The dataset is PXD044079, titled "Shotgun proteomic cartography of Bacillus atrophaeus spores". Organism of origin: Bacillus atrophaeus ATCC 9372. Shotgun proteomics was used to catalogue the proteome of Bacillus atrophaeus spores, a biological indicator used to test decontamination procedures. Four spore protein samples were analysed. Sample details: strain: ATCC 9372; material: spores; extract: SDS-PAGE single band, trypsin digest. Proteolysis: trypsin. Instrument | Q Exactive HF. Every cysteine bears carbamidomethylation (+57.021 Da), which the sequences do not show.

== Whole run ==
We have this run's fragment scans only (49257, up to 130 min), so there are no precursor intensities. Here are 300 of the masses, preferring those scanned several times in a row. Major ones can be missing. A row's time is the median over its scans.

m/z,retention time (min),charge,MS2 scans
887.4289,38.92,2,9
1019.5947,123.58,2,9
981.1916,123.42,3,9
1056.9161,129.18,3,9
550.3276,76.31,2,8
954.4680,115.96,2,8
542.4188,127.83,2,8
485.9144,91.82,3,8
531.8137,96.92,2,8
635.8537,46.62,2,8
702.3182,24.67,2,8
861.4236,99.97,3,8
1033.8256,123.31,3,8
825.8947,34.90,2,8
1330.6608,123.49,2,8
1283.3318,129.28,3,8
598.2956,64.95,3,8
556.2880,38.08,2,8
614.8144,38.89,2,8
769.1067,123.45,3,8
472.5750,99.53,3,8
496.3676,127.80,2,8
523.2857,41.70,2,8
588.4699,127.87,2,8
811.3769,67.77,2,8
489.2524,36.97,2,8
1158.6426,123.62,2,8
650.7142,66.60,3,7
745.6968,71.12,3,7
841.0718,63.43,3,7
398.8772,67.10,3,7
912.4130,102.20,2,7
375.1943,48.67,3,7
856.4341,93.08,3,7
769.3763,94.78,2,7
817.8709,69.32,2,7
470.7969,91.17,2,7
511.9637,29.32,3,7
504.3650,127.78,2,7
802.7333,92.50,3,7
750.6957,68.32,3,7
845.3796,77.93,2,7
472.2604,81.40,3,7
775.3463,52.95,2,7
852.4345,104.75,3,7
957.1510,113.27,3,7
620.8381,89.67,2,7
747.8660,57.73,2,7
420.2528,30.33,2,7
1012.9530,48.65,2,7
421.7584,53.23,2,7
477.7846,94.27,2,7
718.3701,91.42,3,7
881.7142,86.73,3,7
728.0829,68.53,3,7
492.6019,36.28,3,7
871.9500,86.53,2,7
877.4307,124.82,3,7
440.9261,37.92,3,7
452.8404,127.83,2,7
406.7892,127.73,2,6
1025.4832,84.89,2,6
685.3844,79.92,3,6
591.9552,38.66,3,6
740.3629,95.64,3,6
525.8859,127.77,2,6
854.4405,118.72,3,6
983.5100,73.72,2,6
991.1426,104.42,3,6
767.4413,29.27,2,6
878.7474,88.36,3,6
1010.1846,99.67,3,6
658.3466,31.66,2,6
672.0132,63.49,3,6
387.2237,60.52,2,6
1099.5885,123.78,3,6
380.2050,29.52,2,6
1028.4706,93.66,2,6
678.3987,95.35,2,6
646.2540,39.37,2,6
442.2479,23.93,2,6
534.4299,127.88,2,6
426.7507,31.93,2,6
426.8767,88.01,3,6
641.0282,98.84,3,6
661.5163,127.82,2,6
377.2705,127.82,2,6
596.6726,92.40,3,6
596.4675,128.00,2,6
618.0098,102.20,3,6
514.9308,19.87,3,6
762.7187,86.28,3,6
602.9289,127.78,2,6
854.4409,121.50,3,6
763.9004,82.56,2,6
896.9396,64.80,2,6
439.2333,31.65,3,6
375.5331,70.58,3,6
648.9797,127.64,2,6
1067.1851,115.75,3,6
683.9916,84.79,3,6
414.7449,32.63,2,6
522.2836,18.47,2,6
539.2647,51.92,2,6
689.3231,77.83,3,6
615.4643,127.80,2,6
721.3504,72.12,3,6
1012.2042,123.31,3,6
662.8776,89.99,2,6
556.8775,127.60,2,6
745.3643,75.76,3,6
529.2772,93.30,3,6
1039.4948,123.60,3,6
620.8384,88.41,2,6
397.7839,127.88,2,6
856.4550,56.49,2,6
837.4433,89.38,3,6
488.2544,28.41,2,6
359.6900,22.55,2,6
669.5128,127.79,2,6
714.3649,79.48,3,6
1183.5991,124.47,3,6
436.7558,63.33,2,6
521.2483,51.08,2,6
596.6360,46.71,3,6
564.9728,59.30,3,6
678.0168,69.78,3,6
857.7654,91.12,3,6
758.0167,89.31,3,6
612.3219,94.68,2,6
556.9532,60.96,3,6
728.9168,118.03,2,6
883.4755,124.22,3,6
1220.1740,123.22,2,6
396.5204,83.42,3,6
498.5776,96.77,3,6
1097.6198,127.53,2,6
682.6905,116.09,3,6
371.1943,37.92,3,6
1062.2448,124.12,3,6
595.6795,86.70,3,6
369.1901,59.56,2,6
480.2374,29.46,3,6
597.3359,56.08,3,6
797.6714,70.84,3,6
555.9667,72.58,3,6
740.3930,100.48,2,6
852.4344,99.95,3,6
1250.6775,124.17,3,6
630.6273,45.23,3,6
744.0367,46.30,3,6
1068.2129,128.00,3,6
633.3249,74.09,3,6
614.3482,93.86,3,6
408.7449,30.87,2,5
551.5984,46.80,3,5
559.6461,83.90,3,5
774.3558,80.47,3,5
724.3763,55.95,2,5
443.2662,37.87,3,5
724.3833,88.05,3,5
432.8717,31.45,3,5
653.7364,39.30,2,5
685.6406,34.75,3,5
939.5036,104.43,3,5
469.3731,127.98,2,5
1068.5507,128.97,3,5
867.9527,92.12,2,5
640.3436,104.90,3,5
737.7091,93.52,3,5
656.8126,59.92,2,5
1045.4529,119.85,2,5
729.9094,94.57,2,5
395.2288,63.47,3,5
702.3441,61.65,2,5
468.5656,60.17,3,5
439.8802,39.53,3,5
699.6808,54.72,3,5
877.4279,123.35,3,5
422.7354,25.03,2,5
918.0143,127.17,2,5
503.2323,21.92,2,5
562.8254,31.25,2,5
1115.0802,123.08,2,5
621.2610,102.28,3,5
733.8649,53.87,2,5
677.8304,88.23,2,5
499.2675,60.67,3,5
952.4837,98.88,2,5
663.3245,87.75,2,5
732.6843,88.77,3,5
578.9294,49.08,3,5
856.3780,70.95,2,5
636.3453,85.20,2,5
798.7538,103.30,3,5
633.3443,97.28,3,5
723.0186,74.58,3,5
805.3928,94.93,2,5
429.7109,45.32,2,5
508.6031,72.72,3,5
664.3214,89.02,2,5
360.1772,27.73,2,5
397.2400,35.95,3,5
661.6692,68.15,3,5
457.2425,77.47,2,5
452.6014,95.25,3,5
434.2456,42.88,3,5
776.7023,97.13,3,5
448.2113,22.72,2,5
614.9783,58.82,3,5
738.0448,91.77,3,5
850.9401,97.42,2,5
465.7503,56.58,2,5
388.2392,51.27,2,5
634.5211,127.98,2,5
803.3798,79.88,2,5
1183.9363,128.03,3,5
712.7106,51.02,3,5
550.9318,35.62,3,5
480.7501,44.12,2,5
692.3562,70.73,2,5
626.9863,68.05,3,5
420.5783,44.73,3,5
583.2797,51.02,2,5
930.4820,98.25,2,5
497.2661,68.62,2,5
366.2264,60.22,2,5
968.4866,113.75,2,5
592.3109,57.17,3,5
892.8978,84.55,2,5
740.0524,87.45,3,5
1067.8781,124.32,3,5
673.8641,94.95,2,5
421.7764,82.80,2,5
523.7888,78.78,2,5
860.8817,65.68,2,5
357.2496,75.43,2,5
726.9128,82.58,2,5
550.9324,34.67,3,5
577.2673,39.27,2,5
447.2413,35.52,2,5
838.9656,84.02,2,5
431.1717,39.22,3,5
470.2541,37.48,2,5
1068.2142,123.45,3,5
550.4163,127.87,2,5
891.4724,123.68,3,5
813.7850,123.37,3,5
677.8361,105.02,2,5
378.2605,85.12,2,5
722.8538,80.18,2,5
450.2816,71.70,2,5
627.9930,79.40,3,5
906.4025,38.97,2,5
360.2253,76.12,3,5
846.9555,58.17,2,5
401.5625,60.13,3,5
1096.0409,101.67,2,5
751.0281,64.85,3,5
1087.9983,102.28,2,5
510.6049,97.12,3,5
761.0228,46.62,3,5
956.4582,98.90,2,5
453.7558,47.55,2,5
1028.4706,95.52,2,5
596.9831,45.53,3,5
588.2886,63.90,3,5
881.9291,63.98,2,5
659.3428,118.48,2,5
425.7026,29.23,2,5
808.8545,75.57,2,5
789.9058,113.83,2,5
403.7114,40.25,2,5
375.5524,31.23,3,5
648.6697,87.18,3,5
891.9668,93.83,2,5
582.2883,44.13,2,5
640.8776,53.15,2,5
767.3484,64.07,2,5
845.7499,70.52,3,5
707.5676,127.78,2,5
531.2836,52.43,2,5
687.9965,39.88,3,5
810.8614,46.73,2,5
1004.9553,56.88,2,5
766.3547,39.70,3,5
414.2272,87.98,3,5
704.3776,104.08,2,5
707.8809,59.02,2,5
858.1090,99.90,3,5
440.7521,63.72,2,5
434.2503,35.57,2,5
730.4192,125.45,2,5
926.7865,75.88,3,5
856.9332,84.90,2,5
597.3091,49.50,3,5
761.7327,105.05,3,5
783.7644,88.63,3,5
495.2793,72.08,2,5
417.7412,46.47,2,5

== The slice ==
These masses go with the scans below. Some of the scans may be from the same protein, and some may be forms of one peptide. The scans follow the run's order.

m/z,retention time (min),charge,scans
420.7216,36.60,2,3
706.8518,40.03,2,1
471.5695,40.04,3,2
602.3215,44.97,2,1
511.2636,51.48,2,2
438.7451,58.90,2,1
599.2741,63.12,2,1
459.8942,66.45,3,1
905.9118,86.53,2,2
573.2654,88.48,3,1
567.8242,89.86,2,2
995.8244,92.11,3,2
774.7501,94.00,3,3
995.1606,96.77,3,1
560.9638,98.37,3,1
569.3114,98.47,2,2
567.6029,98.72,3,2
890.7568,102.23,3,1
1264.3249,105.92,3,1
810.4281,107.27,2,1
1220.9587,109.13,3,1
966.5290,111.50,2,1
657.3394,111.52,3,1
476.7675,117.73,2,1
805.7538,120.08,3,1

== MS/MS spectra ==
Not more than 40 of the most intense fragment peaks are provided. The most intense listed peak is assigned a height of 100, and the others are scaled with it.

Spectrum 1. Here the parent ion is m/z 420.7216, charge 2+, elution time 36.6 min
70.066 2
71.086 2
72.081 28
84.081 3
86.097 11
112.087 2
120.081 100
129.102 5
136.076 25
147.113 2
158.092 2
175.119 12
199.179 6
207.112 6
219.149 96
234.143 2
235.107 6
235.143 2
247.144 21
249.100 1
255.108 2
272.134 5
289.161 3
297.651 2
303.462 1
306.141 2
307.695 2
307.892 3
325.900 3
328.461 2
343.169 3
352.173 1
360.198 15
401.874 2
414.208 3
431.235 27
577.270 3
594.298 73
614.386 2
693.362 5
Sequence: FVYAANR (secure)
From: 6-phosphogluconolactonase (BATR1942_04190, A0ABN3Z899)
What each peak is: 175.12 (y1) | 289.16 (y2) | 360.20 (y3) | 431.24 (y4) | 594.30 (y5) | 297.65 (y5++) | 693.36 (y6) | 247.14 (b2) | 158.09 (y1-NH3) | 272.13 (y2-NH3) | 343.17 (y3-NH3) | 414.21 (y4-NH3) | 577.27 (y5-NH3) | 219.15 (a2) | 207.11 (internal YA-CO) | 235.11 (internal YA) | 72.08 (immonium V) | 112.09 (immonium R-NH3) | 120.08 (immonium F) | 136.08 (immonium Y)

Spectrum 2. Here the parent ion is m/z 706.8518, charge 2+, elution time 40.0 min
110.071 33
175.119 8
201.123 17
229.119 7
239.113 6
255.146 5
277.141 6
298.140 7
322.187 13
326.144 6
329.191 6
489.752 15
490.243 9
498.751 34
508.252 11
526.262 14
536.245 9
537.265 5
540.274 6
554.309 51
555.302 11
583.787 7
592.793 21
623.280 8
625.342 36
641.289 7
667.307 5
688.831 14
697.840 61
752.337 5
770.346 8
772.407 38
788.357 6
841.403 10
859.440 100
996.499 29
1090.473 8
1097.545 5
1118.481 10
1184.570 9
Sequence: EVSTHSFAPGAGPR (secure)
From: 6-phosphogluconolactonase (BATR1942_04190, A0ABN3Z899)
What each peak is: 175.12 (y1) | 329.19 (y3) | 554.31 (y6) | 625.34 (y7) | 772.41 (y8) | 859.44 (y9) | 996.50 (y10) | 498.75 (y10++) | 1097.55 (y11) | 1184.57 (y12) | 592.79 (y12++) | 229.12 (b2) | 641.29 (b6) | 788.36 (b7) | 255.15 (y2-NH3) | 489.75 (y10-H2O++) | 490.24 (y10-NH3++) | 540.27 (y11-H2O++) | 583.79 (y12-H2O++) | 298.14 (b3-H2O) | 536.25 (b5-H2O) | 623.28 (b6-H2O) | 770.35 (b7-H2O) | 201.12 (a2) | 697.84 (precursor-H2O++) | 239.11 (internal TH) | 326.14 (internal STH) | 110.07 (immonium H)

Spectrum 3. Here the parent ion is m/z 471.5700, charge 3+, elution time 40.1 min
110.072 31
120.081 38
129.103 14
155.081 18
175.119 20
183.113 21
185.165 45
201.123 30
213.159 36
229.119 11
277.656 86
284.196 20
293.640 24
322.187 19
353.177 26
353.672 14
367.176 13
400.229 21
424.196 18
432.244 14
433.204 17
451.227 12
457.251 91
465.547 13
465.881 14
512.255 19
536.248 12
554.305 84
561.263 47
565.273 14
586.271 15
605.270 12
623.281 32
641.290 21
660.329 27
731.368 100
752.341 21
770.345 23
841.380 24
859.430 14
The same neutral mass as scan 2, at another charge and at about the same time. The peaks in common include that scan's b2, b6, y1, y6 and y9.
Sequence: EVSTHSFAPGAGPR (secure)
From: 6-phosphogluconolactonase (BATR1942_04190, A0ABN3Z899)
What each peak is: 175.12 (y1) | 400.23 (y4) | 457.25 (y5) | 554.31 (y6) | 277.66 (y6++) | 859.43 (y9) | 229.12 (b2) | 641.29 (b6) | 536.25 (b5-H2O) | 623.28 (b6-H2O) | 770.35 (b7-H2O) | 841.38 (b8-H2O) | 201.12 (a2) | 155.08 (internal PG) | 110.07 (immonium H) | 120.08 (immonium F)
Another precursor seems to contribute: VLAVGEEAR, 2+, precursor 472.26. Ions: 213.16 (b2) | 284.20 (b3) | 561.26 (y5) | 660.33 (y6) | 731.37 (y7)

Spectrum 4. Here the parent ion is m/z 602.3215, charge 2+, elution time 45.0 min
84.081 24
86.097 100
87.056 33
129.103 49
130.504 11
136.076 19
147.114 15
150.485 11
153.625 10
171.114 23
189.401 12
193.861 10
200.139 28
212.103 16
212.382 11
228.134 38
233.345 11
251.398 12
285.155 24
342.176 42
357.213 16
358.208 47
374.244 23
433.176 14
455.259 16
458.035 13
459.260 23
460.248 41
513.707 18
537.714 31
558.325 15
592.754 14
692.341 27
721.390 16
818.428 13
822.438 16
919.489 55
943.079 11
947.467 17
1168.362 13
Sequence: LGNPTYVTPNK (secure)
From: 6-phosphogluconolactonase (BATR1942_04190, A0ABN3Z899)
What each peak is: 147.11 (y1) | 358.21 (y3) | 459.26 (y4) | 558.33 (y5) | 721.39 (y6) | 822.44 (y7) | 919.49 (y8) | 460.25 (y8++) | 171.11 (b2) | 285.16 (b3) | 129.10 (y1-H2O) | 212.10 (internal NP) | 84.08 (immonium K-NH3) | 86.10 (immonium L/I) | 87.06 (immonium N) | 136.08 (immonium Y)

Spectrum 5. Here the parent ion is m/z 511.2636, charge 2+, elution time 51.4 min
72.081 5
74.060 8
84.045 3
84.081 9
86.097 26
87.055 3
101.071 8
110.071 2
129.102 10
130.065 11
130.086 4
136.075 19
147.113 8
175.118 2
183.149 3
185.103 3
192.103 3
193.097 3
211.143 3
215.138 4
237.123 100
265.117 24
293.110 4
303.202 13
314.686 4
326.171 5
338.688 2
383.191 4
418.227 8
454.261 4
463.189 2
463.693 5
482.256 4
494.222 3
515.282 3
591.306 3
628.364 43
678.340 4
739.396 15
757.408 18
Sequence: TYEPIDGVK (secure)
From: Ribosome maturation factor RimP (rimP, A0ABM5LWW4)
What each peak is: 147.11 (y1) | 303.20 (y3) | 418.23 (y4) | 628.36 (y6) | 314.69 (y6++) | 757.41 (y7) | 265.12 (b2) | 129.10 (y1-H2O) | 130.09 (y1-NH3) | 739.40 (y7-H2O) | 74.06 (a1) | 237.12 (a2) | 183.15 (internal PI-CO) | 211.14 (internal PI) | 293.11 (internal YE) | 326.17 (internal PID) | 383.19 (internal PIDG) | 482.26 (internal PIDGV) | 72.08 (immonium V) | 84.05 (immonium E-H2O) | 84.08 (immonium K-NH3) | 86.10 (immonium L/I) | 136.08 (immonium Y)

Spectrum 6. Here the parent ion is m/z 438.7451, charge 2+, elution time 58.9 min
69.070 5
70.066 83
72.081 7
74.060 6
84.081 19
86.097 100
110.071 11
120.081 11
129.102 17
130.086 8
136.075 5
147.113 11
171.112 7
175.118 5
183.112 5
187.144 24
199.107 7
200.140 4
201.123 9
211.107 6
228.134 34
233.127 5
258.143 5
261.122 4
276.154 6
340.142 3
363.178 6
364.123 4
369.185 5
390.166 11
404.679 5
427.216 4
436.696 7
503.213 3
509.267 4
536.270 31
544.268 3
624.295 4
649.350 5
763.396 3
Sequence: INIPYEK (secure)
From: Ribosome maturation factor RimP (rimP, A0ABM5LWW4)
What each peak is: 147.11 (y1) | 276.15 (y2) | 536.27 (y4) | 649.35 (y5) | 763.40 (y6) | 228.13 (b2) | 129.10 (y1-H2O) | 130.09 (y1-NH3) | 258.14 (y2-H2O) | 211.11 (b2-NH3) | 200.14 (a2) | 233.13 (internal PY-CO) | 261.12 (internal PY) | 390.17 (internal PYE) | 70.07 (immonium P) | 84.08 (immonium K-NH3) | 86.10 (immonium L/I) | 136.08 (immonium Y)

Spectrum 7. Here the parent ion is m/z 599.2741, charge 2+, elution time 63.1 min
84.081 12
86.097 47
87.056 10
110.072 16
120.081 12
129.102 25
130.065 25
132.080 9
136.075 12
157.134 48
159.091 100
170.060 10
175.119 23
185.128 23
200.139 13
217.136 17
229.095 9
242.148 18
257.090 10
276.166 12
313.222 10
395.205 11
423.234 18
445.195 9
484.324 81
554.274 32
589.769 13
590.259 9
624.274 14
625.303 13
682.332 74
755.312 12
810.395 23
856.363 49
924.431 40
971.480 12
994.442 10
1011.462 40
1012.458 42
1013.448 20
Sequence: WSNQGAMFTR (probable)
From: succinate dehydrogenase (sdhA, A0ABM5M012)
What each peak is: 175.12 (y1) | 276.17 (y2) | 423.23 (y3) | 554.27 (y4) | 625.30 (y5) | 682.33 (y6) | 810.40 (y7) | 924.43 (y8) | 1011.46 (y9) | 994.44 (y9-NH3) | 87.06 (immonium N) | 120.08 (immonium F) | 159.09 (immonium W) | 1012.46 (y9 isotope)

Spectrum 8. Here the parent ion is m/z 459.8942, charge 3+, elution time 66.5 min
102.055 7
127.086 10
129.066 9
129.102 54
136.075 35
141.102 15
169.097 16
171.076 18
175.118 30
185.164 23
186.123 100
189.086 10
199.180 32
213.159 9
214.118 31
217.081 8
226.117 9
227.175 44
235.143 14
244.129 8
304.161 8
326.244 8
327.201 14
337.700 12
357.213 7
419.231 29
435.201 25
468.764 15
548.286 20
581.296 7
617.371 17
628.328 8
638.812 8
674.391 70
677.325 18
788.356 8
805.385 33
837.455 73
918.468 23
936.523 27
Sequence: TDDKIQELMER (secure)
From: succinate dehydrogenase (sdhA, A0ABM5M012)
What each peak is: 175.12 (y1) | 304.16 (y2) | 435.20 (y3) | 548.29 (y4) | 677.33 (y5) | 805.39 (y6) | 918.47 (y7) | 581.30 (y9++) | 638.81 (y10++) | 217.08 (b2) | 788.36 (y6-NH3) | 189.09 (a2) | 357.21 (internal DKI) | 102.06 (immonium E)
Another precursor seems to contribute: NVLLVYGGGSIKR, 3+, precursor 459.27. Ions: 214.12 (b2) | 327.20 (b3) | 617.37 (y6) | 674.39 (y7) | 837.46 (y8) | 936.52 (y9)

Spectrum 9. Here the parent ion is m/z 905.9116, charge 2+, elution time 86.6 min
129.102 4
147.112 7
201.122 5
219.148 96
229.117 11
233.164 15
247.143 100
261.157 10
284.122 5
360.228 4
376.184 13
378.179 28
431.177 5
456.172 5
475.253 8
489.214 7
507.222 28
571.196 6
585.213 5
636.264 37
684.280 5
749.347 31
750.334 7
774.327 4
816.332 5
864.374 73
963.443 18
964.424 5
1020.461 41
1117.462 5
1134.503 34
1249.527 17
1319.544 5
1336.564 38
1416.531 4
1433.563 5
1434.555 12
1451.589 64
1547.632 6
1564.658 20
Sequence: VFIDSDNGVDIEECAK (secure)
From: Ribosome maturation factor RimP (rimP, A0ABM5LWW4)
What each peak is: 147.11 (y1) | 378.18 (y3) | 507.22 (y4) | 636.26 (y5) | 749.35 (y6) | 864.37 (y7) | 963.44 (y8) | 1020.46 (y9) | 1134.50 (y10) | 1249.53 (y11) | 1336.56 (y12) | 1451.59 (y13) | 247.14 (b2) | 360.23 (b3) | 475.25 (b4) | 129.10 (y1-H2O) | 201.12 (y2-NH3) | 489.21 (y4-H2O) | 1319.54 (y12-NH3) | 1434.56 (y13-NH3) | 774.33 (b7-NH3) | 219.15 (a2) | 229.12 (internal ID) | 233.16 (internal FI-CO) | 261.16 (internal FI) | 376.18 (internal FID) | 431.18 (internal IDSD)

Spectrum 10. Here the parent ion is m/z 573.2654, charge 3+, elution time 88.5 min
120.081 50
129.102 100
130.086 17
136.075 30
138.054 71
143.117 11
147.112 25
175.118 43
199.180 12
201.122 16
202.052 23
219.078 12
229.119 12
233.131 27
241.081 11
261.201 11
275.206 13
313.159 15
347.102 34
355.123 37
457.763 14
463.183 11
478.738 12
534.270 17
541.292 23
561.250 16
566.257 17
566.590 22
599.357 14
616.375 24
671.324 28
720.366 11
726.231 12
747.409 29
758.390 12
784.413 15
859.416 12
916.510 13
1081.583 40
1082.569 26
Sequence: AM[Oxidation]CDAAPSIIHLMDR selected as M+1 (probable)
From: succinate dehydrogenase (sdhA, A0ABM5M012)
What each peak is: 175.12 (y1) | 534.27 (y4) | 671.32 (y5) | 784.41 (y6) | 1081.58 (y9) | 541.29 (y9++) | 219.08 (b2)

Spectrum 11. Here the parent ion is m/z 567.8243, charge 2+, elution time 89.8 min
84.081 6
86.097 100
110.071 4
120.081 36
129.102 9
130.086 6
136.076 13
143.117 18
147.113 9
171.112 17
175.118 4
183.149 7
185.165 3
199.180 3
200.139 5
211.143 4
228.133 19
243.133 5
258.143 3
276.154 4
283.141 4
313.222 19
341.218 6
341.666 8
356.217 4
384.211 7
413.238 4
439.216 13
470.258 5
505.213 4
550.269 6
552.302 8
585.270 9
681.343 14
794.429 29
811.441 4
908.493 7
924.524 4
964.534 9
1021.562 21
Sequence: LGGIIEIYEK (secure)
From: succinate dehydrogenase (sdhA, A0ABM5M012)
What each peak is: 147.11 (y1) | 276.15 (y2) | 439.22 (y3) | 552.30 (y4) | 681.34 (y5) | 794.43 (y6) | 964.53 (y8) | 1021.56 (y9) | 171.11 (b2) | 228.13 (b3) | 341.22 (b4) | 129.10 (y1-H2O) | 130.09 (y1-NH3) | 258.14 (y2-H2O) | 143.12 (a2) | 200.14 (a3) | 313.22 (a4) | 243.13 (internal IE) | 356.22 (internal IIE) | 413.24 (internal GIIE) | 84.08 (immonium K-NH3) | 86.10 (immonium L/I) | 136.08 (immonium Y)

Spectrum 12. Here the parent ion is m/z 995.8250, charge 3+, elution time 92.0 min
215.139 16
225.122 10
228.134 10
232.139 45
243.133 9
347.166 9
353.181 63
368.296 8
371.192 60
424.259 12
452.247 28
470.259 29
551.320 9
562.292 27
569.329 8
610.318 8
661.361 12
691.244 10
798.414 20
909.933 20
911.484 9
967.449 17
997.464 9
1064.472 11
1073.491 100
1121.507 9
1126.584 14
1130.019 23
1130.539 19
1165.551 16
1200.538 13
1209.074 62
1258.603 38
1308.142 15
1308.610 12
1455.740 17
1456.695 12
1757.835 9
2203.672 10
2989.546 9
Sequence: EIQVVSALPDDFTDNSQGSAIHVSKDGR (secure)
From: 6-phosphogluconolactonase (BATR1942_04190, A0ABN3Z899)
What each peak is: 232.14 (y2) | 347.17 (y3) | 562.29 (y5) | 661.36 (y6) | 798.41 (y7) | 1126.58 (y11) | 1455.74 (y14) | 909.93 (y17++) | 967.45 (y18++) | 1073.49 (y20++) | 1130.02 (y21++) | 1165.55 (y22++) | 1209.07 (y23++) | 1258.60 (y24++) | 1308.14 (y25++) | 243.13 (b2) | 371.19 (b3) | 470.26 (b4) | 569.33 (b5) | 1121.51 (y21-NH3++) | 225.12 (b2-H2O) | 353.18 (b3-H2O) | 452.25 (b4-H2O) | 551.32 (b5-H2O) | 215.14 (a2) | 228.13 (internal QV)

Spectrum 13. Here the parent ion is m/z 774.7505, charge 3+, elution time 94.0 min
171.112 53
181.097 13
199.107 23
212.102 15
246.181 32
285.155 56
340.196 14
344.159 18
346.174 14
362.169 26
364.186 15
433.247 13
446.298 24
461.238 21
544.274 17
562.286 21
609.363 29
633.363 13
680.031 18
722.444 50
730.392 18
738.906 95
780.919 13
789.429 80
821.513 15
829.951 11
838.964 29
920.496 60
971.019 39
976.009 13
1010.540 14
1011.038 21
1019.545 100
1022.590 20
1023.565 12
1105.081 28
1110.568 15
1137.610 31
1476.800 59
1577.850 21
Relative to scan 4, the neutral mass is about 1118.60 Da heavier. Recurring here: scan 4's b2 and b3. Moved by the same mass, divided by the ion's charge: scan 4's y3 to 1476.80 (y13 here), y4 to 1577.85 (y14 here), y8++ to 1019.55 (y18++ here).
Sequence: LGNPTYVTPNKDNSVLYSIVK (secure)
From: 6-phosphogluconolactonase (BATR1942_04190, A0ABN3Z899)
What each peak is: 246.18 (y2) | 446.30 (y4) | 609.36 (y5) | 722.44 (y6) | 821.51 (y7) | 1022.59 (y9) | 1137.61 (y10) | 633.36 (y11++) | 1476.80 (y13) | 738.91 (y13++) | 1577.85 (y14) | 789.43 (y14++) | 838.96 (y15++) | 920.50 (y16++) | 971.02 (y17++) | 1019.55 (y18++) | 680.03 (y18+++) | 1105.08 (y20++) | 171.11 (b2) | 285.16 (b3) | 730.39 (y13-NH3++) | 780.92 (y14-NH3++) | 829.95 (y15-H2O++) | 1010.54 (y18-H2O++) | 1011.04 (y18-NH3++) | 181.10 (internal PT-H2O) | 199.11 (internal PT) | 212.10 (internal NP) | 340.20 (internal PNK) | 344.16 (internal PTY-H2O) | 346.17 (internal TYV-H2O) | 362.17 (internal PTY) | 364.19 (internal TYV) | 461.24 (internal PTYV) | 562.29 (internal PTYVT)

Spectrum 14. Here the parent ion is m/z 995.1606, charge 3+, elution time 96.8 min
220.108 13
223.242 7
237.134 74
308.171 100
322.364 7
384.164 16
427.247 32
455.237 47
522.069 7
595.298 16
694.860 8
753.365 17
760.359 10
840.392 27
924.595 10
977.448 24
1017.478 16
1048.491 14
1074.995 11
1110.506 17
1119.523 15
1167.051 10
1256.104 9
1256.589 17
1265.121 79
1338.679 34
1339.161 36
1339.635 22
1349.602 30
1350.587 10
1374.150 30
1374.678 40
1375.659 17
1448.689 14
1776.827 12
Sequence: VHAFPVLADGSLEQAVTEAAHSGTGPHER (secure)
From: 6-phosphogluconolactonase (BATR1942_04190, A0ABN3Z899)
What each peak is: 595.30 (y5) | 753.37 (y7) | 840.39 (y8) | 977.45 (y9) | 1048.49 (y10) | 1119.52 (y11) | 1349.60 (y13) | 1448.69 (y14) | 760.36 (y15++) | 1776.83 (y17) | 1017.48 (y20++) | 1075.00 (y21++) | 1110.51 (y22++) | 1167.05 (y23++) | 1265.12 (y25++) | 1338.68 (y26++) | 1374.15 (y27++) | 237.13 (b2) | 308.17 (b3) | 455.24 (b4) | 1256.10 (y25-H2O++) | 1256.59 (y25-NH3++) | 427.25 (a4)

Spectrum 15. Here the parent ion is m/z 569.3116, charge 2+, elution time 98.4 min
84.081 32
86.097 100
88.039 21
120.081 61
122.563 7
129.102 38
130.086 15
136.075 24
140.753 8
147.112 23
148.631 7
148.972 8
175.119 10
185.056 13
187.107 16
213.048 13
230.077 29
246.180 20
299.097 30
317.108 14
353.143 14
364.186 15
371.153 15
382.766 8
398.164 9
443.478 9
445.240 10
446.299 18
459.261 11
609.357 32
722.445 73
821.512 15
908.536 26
Relative to scan 13, the neutral mass is about 1184.62 Da lighter. The peaks in common include scan 13's y2, y4, y5, y6 and y7.
Sequence: DNSVLYSIVK (secure)
From: 6-phosphogluconolactonase (BATR1942_04190, A0ABN3Z899)
What each peak is: 147.11 (y1) | 246.18 (y2) | 446.30 (y4) | 609.36 (y5) | 722.45 (y6) | 821.51 (y7) | 908.54 (y8) | 230.08 (b2) | 317.11 (b3) | 129.10 (y1-H2O) | 130.09 (y1-NH3) | 213.05 (b2-NH3) | 299.10 (b3-H2O) | 398.16 (b4-H2O) | 88.04 (a1) | 187.11 (internal SV) | 364.19 (internal LYS) | 84.08 (immonium K-NH3) | 86.10 (immonium L/I) | 136.08 (immonium Y)

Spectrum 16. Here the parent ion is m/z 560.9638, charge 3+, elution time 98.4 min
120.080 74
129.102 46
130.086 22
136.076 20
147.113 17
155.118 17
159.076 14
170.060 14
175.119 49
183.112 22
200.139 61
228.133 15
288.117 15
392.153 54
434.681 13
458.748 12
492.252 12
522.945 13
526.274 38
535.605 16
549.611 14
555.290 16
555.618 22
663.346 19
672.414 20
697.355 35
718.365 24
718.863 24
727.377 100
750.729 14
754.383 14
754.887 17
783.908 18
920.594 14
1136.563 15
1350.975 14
Sequence: unassigned

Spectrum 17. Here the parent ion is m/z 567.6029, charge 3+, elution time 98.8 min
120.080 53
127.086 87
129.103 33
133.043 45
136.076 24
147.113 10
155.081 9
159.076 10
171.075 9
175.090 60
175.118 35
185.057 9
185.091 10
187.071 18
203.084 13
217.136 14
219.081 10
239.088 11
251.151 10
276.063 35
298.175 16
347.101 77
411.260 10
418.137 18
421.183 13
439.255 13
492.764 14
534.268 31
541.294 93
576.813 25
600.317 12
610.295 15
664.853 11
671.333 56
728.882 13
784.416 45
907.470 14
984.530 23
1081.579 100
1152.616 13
Sequence: AMCDAAPSIIHLMDR (secure)
From: succinate dehydrogenase (sdhA, A0ABM5M012)
What each peak is: 175.12 (y1) | 421.18 (y3) | 534.27 (y4) | 671.33 (y5) | 784.42 (y6) | 984.53 (y8) | 492.76 (y8++) | 1081.58 (y9) | 541.29 (y9++) | 1152.62 (y10) | 576.81 (y10++) | 203.08 (b2) | 175.09 (a2) | 159.08 (internal DA-CO) | 185.09 (internal PS) | 187.07 (internal DA) | 251.15 (internal IH) | 276.06 (internal CD) | 298.18 (internal PSI) | 347.10 (internal CDA) | 411.26 (internal PSII) | 418.14 (internal CDAA) | 133.04 (immonium C(cam))

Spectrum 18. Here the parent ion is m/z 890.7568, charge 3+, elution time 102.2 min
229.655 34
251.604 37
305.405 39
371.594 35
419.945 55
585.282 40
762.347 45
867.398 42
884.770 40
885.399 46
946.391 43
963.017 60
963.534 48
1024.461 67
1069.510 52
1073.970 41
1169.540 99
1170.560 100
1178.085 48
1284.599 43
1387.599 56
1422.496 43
Sequence: no reliable match

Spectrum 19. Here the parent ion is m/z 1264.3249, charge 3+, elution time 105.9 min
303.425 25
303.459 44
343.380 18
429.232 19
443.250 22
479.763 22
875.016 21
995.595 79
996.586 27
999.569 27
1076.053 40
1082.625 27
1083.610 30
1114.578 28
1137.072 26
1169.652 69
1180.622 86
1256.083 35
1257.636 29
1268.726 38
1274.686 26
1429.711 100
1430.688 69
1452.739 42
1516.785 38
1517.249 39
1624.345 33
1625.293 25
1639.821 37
Sequence: VSELLSEKLDEADPISQNYFLEVSSPGAERPLKK selected as M+2 (probable)
From: Ribosome maturation factor RimP (rimP, A0ABM5LWW4)
What each peak is: 995.60 (y9) | 1082.63 (y10) | 1169.65 (y11) | 1268.73 (y12) | 1180.62 (y21++) | 1624.35 (y29++) | 429.23 (b4) | 999.57 (b9) | 1114.58 (b10) | 1429.71 (b13) | 1639.82 (b15) | 1257.64 (precursor-H2O+++) | 443.25 (internal SELL)

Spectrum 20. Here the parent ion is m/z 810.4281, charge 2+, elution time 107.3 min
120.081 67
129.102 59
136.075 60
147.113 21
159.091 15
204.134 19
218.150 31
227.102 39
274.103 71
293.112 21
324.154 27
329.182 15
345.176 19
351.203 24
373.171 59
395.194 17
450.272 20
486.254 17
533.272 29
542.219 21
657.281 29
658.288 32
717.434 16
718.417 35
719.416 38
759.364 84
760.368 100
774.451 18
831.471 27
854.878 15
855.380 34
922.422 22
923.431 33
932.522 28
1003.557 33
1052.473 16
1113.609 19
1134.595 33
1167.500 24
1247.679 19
Sequence: SDAVIMATGGPGIVFGK (secure)
From: succinate dehydrogenase (sdhA, A0ABM5M012)
What each peak is: 147.11 (y1) | 204.13 (y2) | 351.20 (y3) | 450.27 (y4) | 717.43 (y7) | 774.45 (y8) | 831.47 (y9) | 932.52 (y10) | 1003.56 (y11) | 1134.60 (y12) | 1247.68 (y13) | 274.10 (b3) | 373.17 (b4) | 486.25 (b5) | 129.10 (y1-H2O) | 345.18 (a4) | 120.08 (immonium F)

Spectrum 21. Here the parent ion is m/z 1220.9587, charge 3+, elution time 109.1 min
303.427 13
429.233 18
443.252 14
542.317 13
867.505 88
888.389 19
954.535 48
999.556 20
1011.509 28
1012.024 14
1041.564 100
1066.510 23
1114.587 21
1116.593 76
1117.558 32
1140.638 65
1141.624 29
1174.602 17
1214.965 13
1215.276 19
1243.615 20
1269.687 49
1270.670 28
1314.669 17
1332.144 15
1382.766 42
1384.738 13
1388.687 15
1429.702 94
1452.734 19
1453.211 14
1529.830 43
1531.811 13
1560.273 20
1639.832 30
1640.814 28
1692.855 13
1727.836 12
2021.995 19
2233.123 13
Sequence: VSELLSEKLDEADPISQNYFLEVSSPGAERPLK (probable)
From: Ribosome maturation factor RimP (rimP, A0ABM5LWW4)
What each peak is: 867.51 (y8) | 954.54 (y9) | 1041.56 (y10) | 1140.64 (y11) | 1269.69 (y12) | 1382.77 (y13) | 1529.83 (y14) | 2022.00 (y18) | 1011.51 (y18++) | 1116.59 (y20++) | 1560.27 (y28++) | 429.23 (b4) | 542.32 (b5) | 999.56 (b9) | 1114.59 (b10) | 1314.67 (b12) | 1429.70 (b13) | 1639.83 (b15) | 1066.51 (b19++) | 1388.69 (b25-H2O++) | 1692.86 (b31-NH3++) | 1214.97 (precursor-H2O+++) | 1215.28 (precursor-NH3+++) | 443.25 (internal SELL)

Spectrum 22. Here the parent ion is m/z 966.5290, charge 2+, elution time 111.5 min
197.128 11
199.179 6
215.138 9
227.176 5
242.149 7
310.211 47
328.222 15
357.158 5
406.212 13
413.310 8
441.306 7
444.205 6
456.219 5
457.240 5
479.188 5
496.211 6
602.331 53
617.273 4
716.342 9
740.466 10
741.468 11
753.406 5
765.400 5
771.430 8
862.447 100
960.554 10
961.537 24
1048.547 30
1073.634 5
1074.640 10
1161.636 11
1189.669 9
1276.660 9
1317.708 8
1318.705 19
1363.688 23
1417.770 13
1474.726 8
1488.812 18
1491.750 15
Sequence: LTLIQSDISVPYPVCVK (secure)
From: 6-phosphogluconolactonase (BATR1942_04190, A0ABN3Z899)
What each peak is: 406.21 (y3) | 602.33 (y5) | 765.40 (y6) | 862.45 (y7) | 1048.55 (y9) | 1161.64 (y10) | 1276.66 (y11) | 1363.69 (y12) | 1491.75 (y13) | 215.14 (b2) | 328.22 (b3) | 441.31 (b4) | 771.43 (b7) | 1474.73 (y13-NH3) | 197.13 (b2-H2O) | 310.21 (b3-H2O) | 753.41 (b7-H2O) | 413.31 (a4) | 199.18 (internal LI-CO) | 227.18 (internal LI) | 242.15 (internal IQ) | 357.16 (internal PVC) | 444.21 (internal IQSD) | 617.27 (internal PYPVC) | 716.34 (internal PYPVCV)
Another precursor seems to contribute: GNGNVAVEDIGYPELILR, 2+, precursor 965.01. Ions: 740.47 (y6) | 960.55 (y8) | 1073.63 (y9) | 1317.71 (y11)

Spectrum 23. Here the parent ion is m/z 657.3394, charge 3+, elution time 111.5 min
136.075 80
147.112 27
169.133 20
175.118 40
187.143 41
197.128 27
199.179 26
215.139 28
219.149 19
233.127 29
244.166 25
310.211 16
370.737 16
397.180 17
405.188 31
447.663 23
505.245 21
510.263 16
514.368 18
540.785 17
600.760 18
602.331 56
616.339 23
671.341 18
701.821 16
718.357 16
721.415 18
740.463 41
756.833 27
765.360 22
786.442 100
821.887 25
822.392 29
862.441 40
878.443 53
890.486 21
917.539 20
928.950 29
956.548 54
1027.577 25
Sequence: LTLIQSDISVPYPVCVK + a potassium ion in place of a proton (+37.956 Da) (site open) (uncertain)
From: 6-phosphogluconolactonase (BATR1942_04190, A0ABN3Z899), if the peptide is right
What each peak is: 147.11 (y1) | 602.33 (y5) | 862.44 (y7) | 765.36 (y13++) | 821.89 (y14++) | 878.44 (y15++) | 928.95 (y16++) | 215.14 (b2) | 756.83 (y13-NH3++) | 197.13 (b2-H2O) | 310.21 (b3-H2O) | 187.14 (a2) | 136.08 (immonium Y) | 822.39 (y14++ isotope)

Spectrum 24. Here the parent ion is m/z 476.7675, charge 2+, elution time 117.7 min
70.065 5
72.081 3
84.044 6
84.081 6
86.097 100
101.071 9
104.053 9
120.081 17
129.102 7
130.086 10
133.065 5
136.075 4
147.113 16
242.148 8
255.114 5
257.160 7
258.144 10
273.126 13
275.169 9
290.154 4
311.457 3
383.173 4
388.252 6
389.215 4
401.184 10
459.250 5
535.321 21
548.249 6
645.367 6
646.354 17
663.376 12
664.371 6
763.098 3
Sequence: no reliable match

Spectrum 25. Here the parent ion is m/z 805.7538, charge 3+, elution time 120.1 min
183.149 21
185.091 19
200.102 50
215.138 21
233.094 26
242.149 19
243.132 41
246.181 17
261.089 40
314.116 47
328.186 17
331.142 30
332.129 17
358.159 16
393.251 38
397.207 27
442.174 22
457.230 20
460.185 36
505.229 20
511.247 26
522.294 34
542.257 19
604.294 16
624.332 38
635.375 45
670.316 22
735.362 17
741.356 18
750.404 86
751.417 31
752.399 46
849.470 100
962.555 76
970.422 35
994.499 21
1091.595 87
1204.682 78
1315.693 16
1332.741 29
Sequence: EMAQPIADNLQLELVDIEFVK (secure)
From: Ribosome maturation factor RimP (rimP, A0ABM5LWW4)
What each peak is: 246.18 (y2) | 393.25 (y3) | 522.29 (y4) | 635.38 (y5) | 750.40 (y6) | 849.47 (y7) | 962.56 (y8) | 1091.60 (y9) | 1204.68 (y10) | 1332.74 (y11) | 261.09 (b2) | 332.13 (b3) | 460.19 (b4) | 670.32 (b6) | 741.36 (b7) | 970.42 (b9) | 314.12 (b3-H2O) | 442.17 (b4-H2O) | 233.09 (a2) | 200.10 (internal AQ) | 215.14 (internal LE-CO) | 242.15 (internal LQ) | 243.13 (internal LE) | 328.19 (internal LVD) | 331.14 (internal MAQ) | 358.16 (internal DIE) | 397.21 (internal PIAD) | 457.23 (internal ELVD) | 505.23 (internal DIEF) | 511.25 (internal PIADN) | 624.33 (internal PIADNL)

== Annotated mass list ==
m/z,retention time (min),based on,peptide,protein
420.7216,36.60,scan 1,FVYAANR,6-phosphogluconolactonase (A0ABN3Z899)
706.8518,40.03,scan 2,EVSTHSFAPGAGPR,6-phosphogluconolactonase (A0ABN3Z899)
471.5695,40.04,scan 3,EVSTHSFAPGAGPR,6-phosphogluconolactonase (A0ABN3Z899)
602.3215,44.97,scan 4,LGNPTYVTPNK,6-phosphogluconolactonase (A0ABN3Z899)
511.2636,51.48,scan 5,TYEPIDGVK,rimP
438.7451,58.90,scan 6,INIPYEK,rimP
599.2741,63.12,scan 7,WSNQGAMFTR,sdhA
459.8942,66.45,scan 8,TDDKIQELMER,sdhA
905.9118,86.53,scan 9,VFIDSDNGVDIEECAK,rimP
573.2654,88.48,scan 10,AM[Oxidation]CDAAPSIIHLMDR selected as M+1,sdhA
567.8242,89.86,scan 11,LGGIIEIYEK,sdhA
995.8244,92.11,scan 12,EIQVVSALPDDFTDNSQGSAIHVSKDGR,6-phosphogluconolactonase (A0ABN3Z899)
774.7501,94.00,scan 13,LGNPTYVTPNKDNSVLYSIVK,6-phosphogluconolactonase (A0ABN3Z899)
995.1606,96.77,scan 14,VHAFPVLADGSLEQAVTEAAHSGTGPHER,6-phosphogluconolactonase (A0ABN3Z899)
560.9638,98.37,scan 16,unknown,-
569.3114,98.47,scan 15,DNSVLYSIVK,6-phosphogluconolactonase (A0ABN3Z899)
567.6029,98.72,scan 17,AMCDAAPSIIHLMDR,sdhA
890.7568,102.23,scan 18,unknown,-
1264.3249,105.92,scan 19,VSELLSEKLDEADPISQNYFLEVSSPGAERPLKK selected as M+2,rimP
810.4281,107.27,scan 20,SDAVIMATGGPGIVFGK,sdhA
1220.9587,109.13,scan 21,VSELLSEKLDEADPISQNYFLEVSSPGAERPLK,rimP
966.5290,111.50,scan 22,LTLIQSDISVPYPVCVK,6-phosphogluconolactonase (A0ABN3Z899)
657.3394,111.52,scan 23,"LTLIQSDISVPYPVCVK and a potassium ion in place of a proton (+37.956 Da), position not fixed by the fragments (only a guess)","6-phosphogluconolactonase (A0ABN3Z899), if the peptide is right"
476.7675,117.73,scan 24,unknown,-
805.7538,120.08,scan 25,EMAQPIADNLQLELVDIEFVK,rimP

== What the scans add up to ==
- Scans 1, 2, 3, 4, 12, 13, 14, 15 and 22: 8 peptides of 6-phosphogluconolactonase (BATR1942_04190, A0ABN3Z899). These scans cover residues 40-60, 114-142, 182-195, 230-264 and 328-344 of its 349 residues. Scan 23 may belong here too.
- Scans 5, 6, 9, 19, 21 and 25: 6 peptides of Ribosome maturation factor RimP (rimP, A0ABM5LWW4). These scans cover residues 11-31, 40-89, 105-113 and 140-146 of its 157 residues.
- Scans 7, 8, 10, 11, 17 and 20: 5 peptides of succinate dehydrogenase (sdhA, A0ABM5M012). These scans cover residues 84-98, 189-205, 325-334, 475-485 and 497-506 of its 586 residues.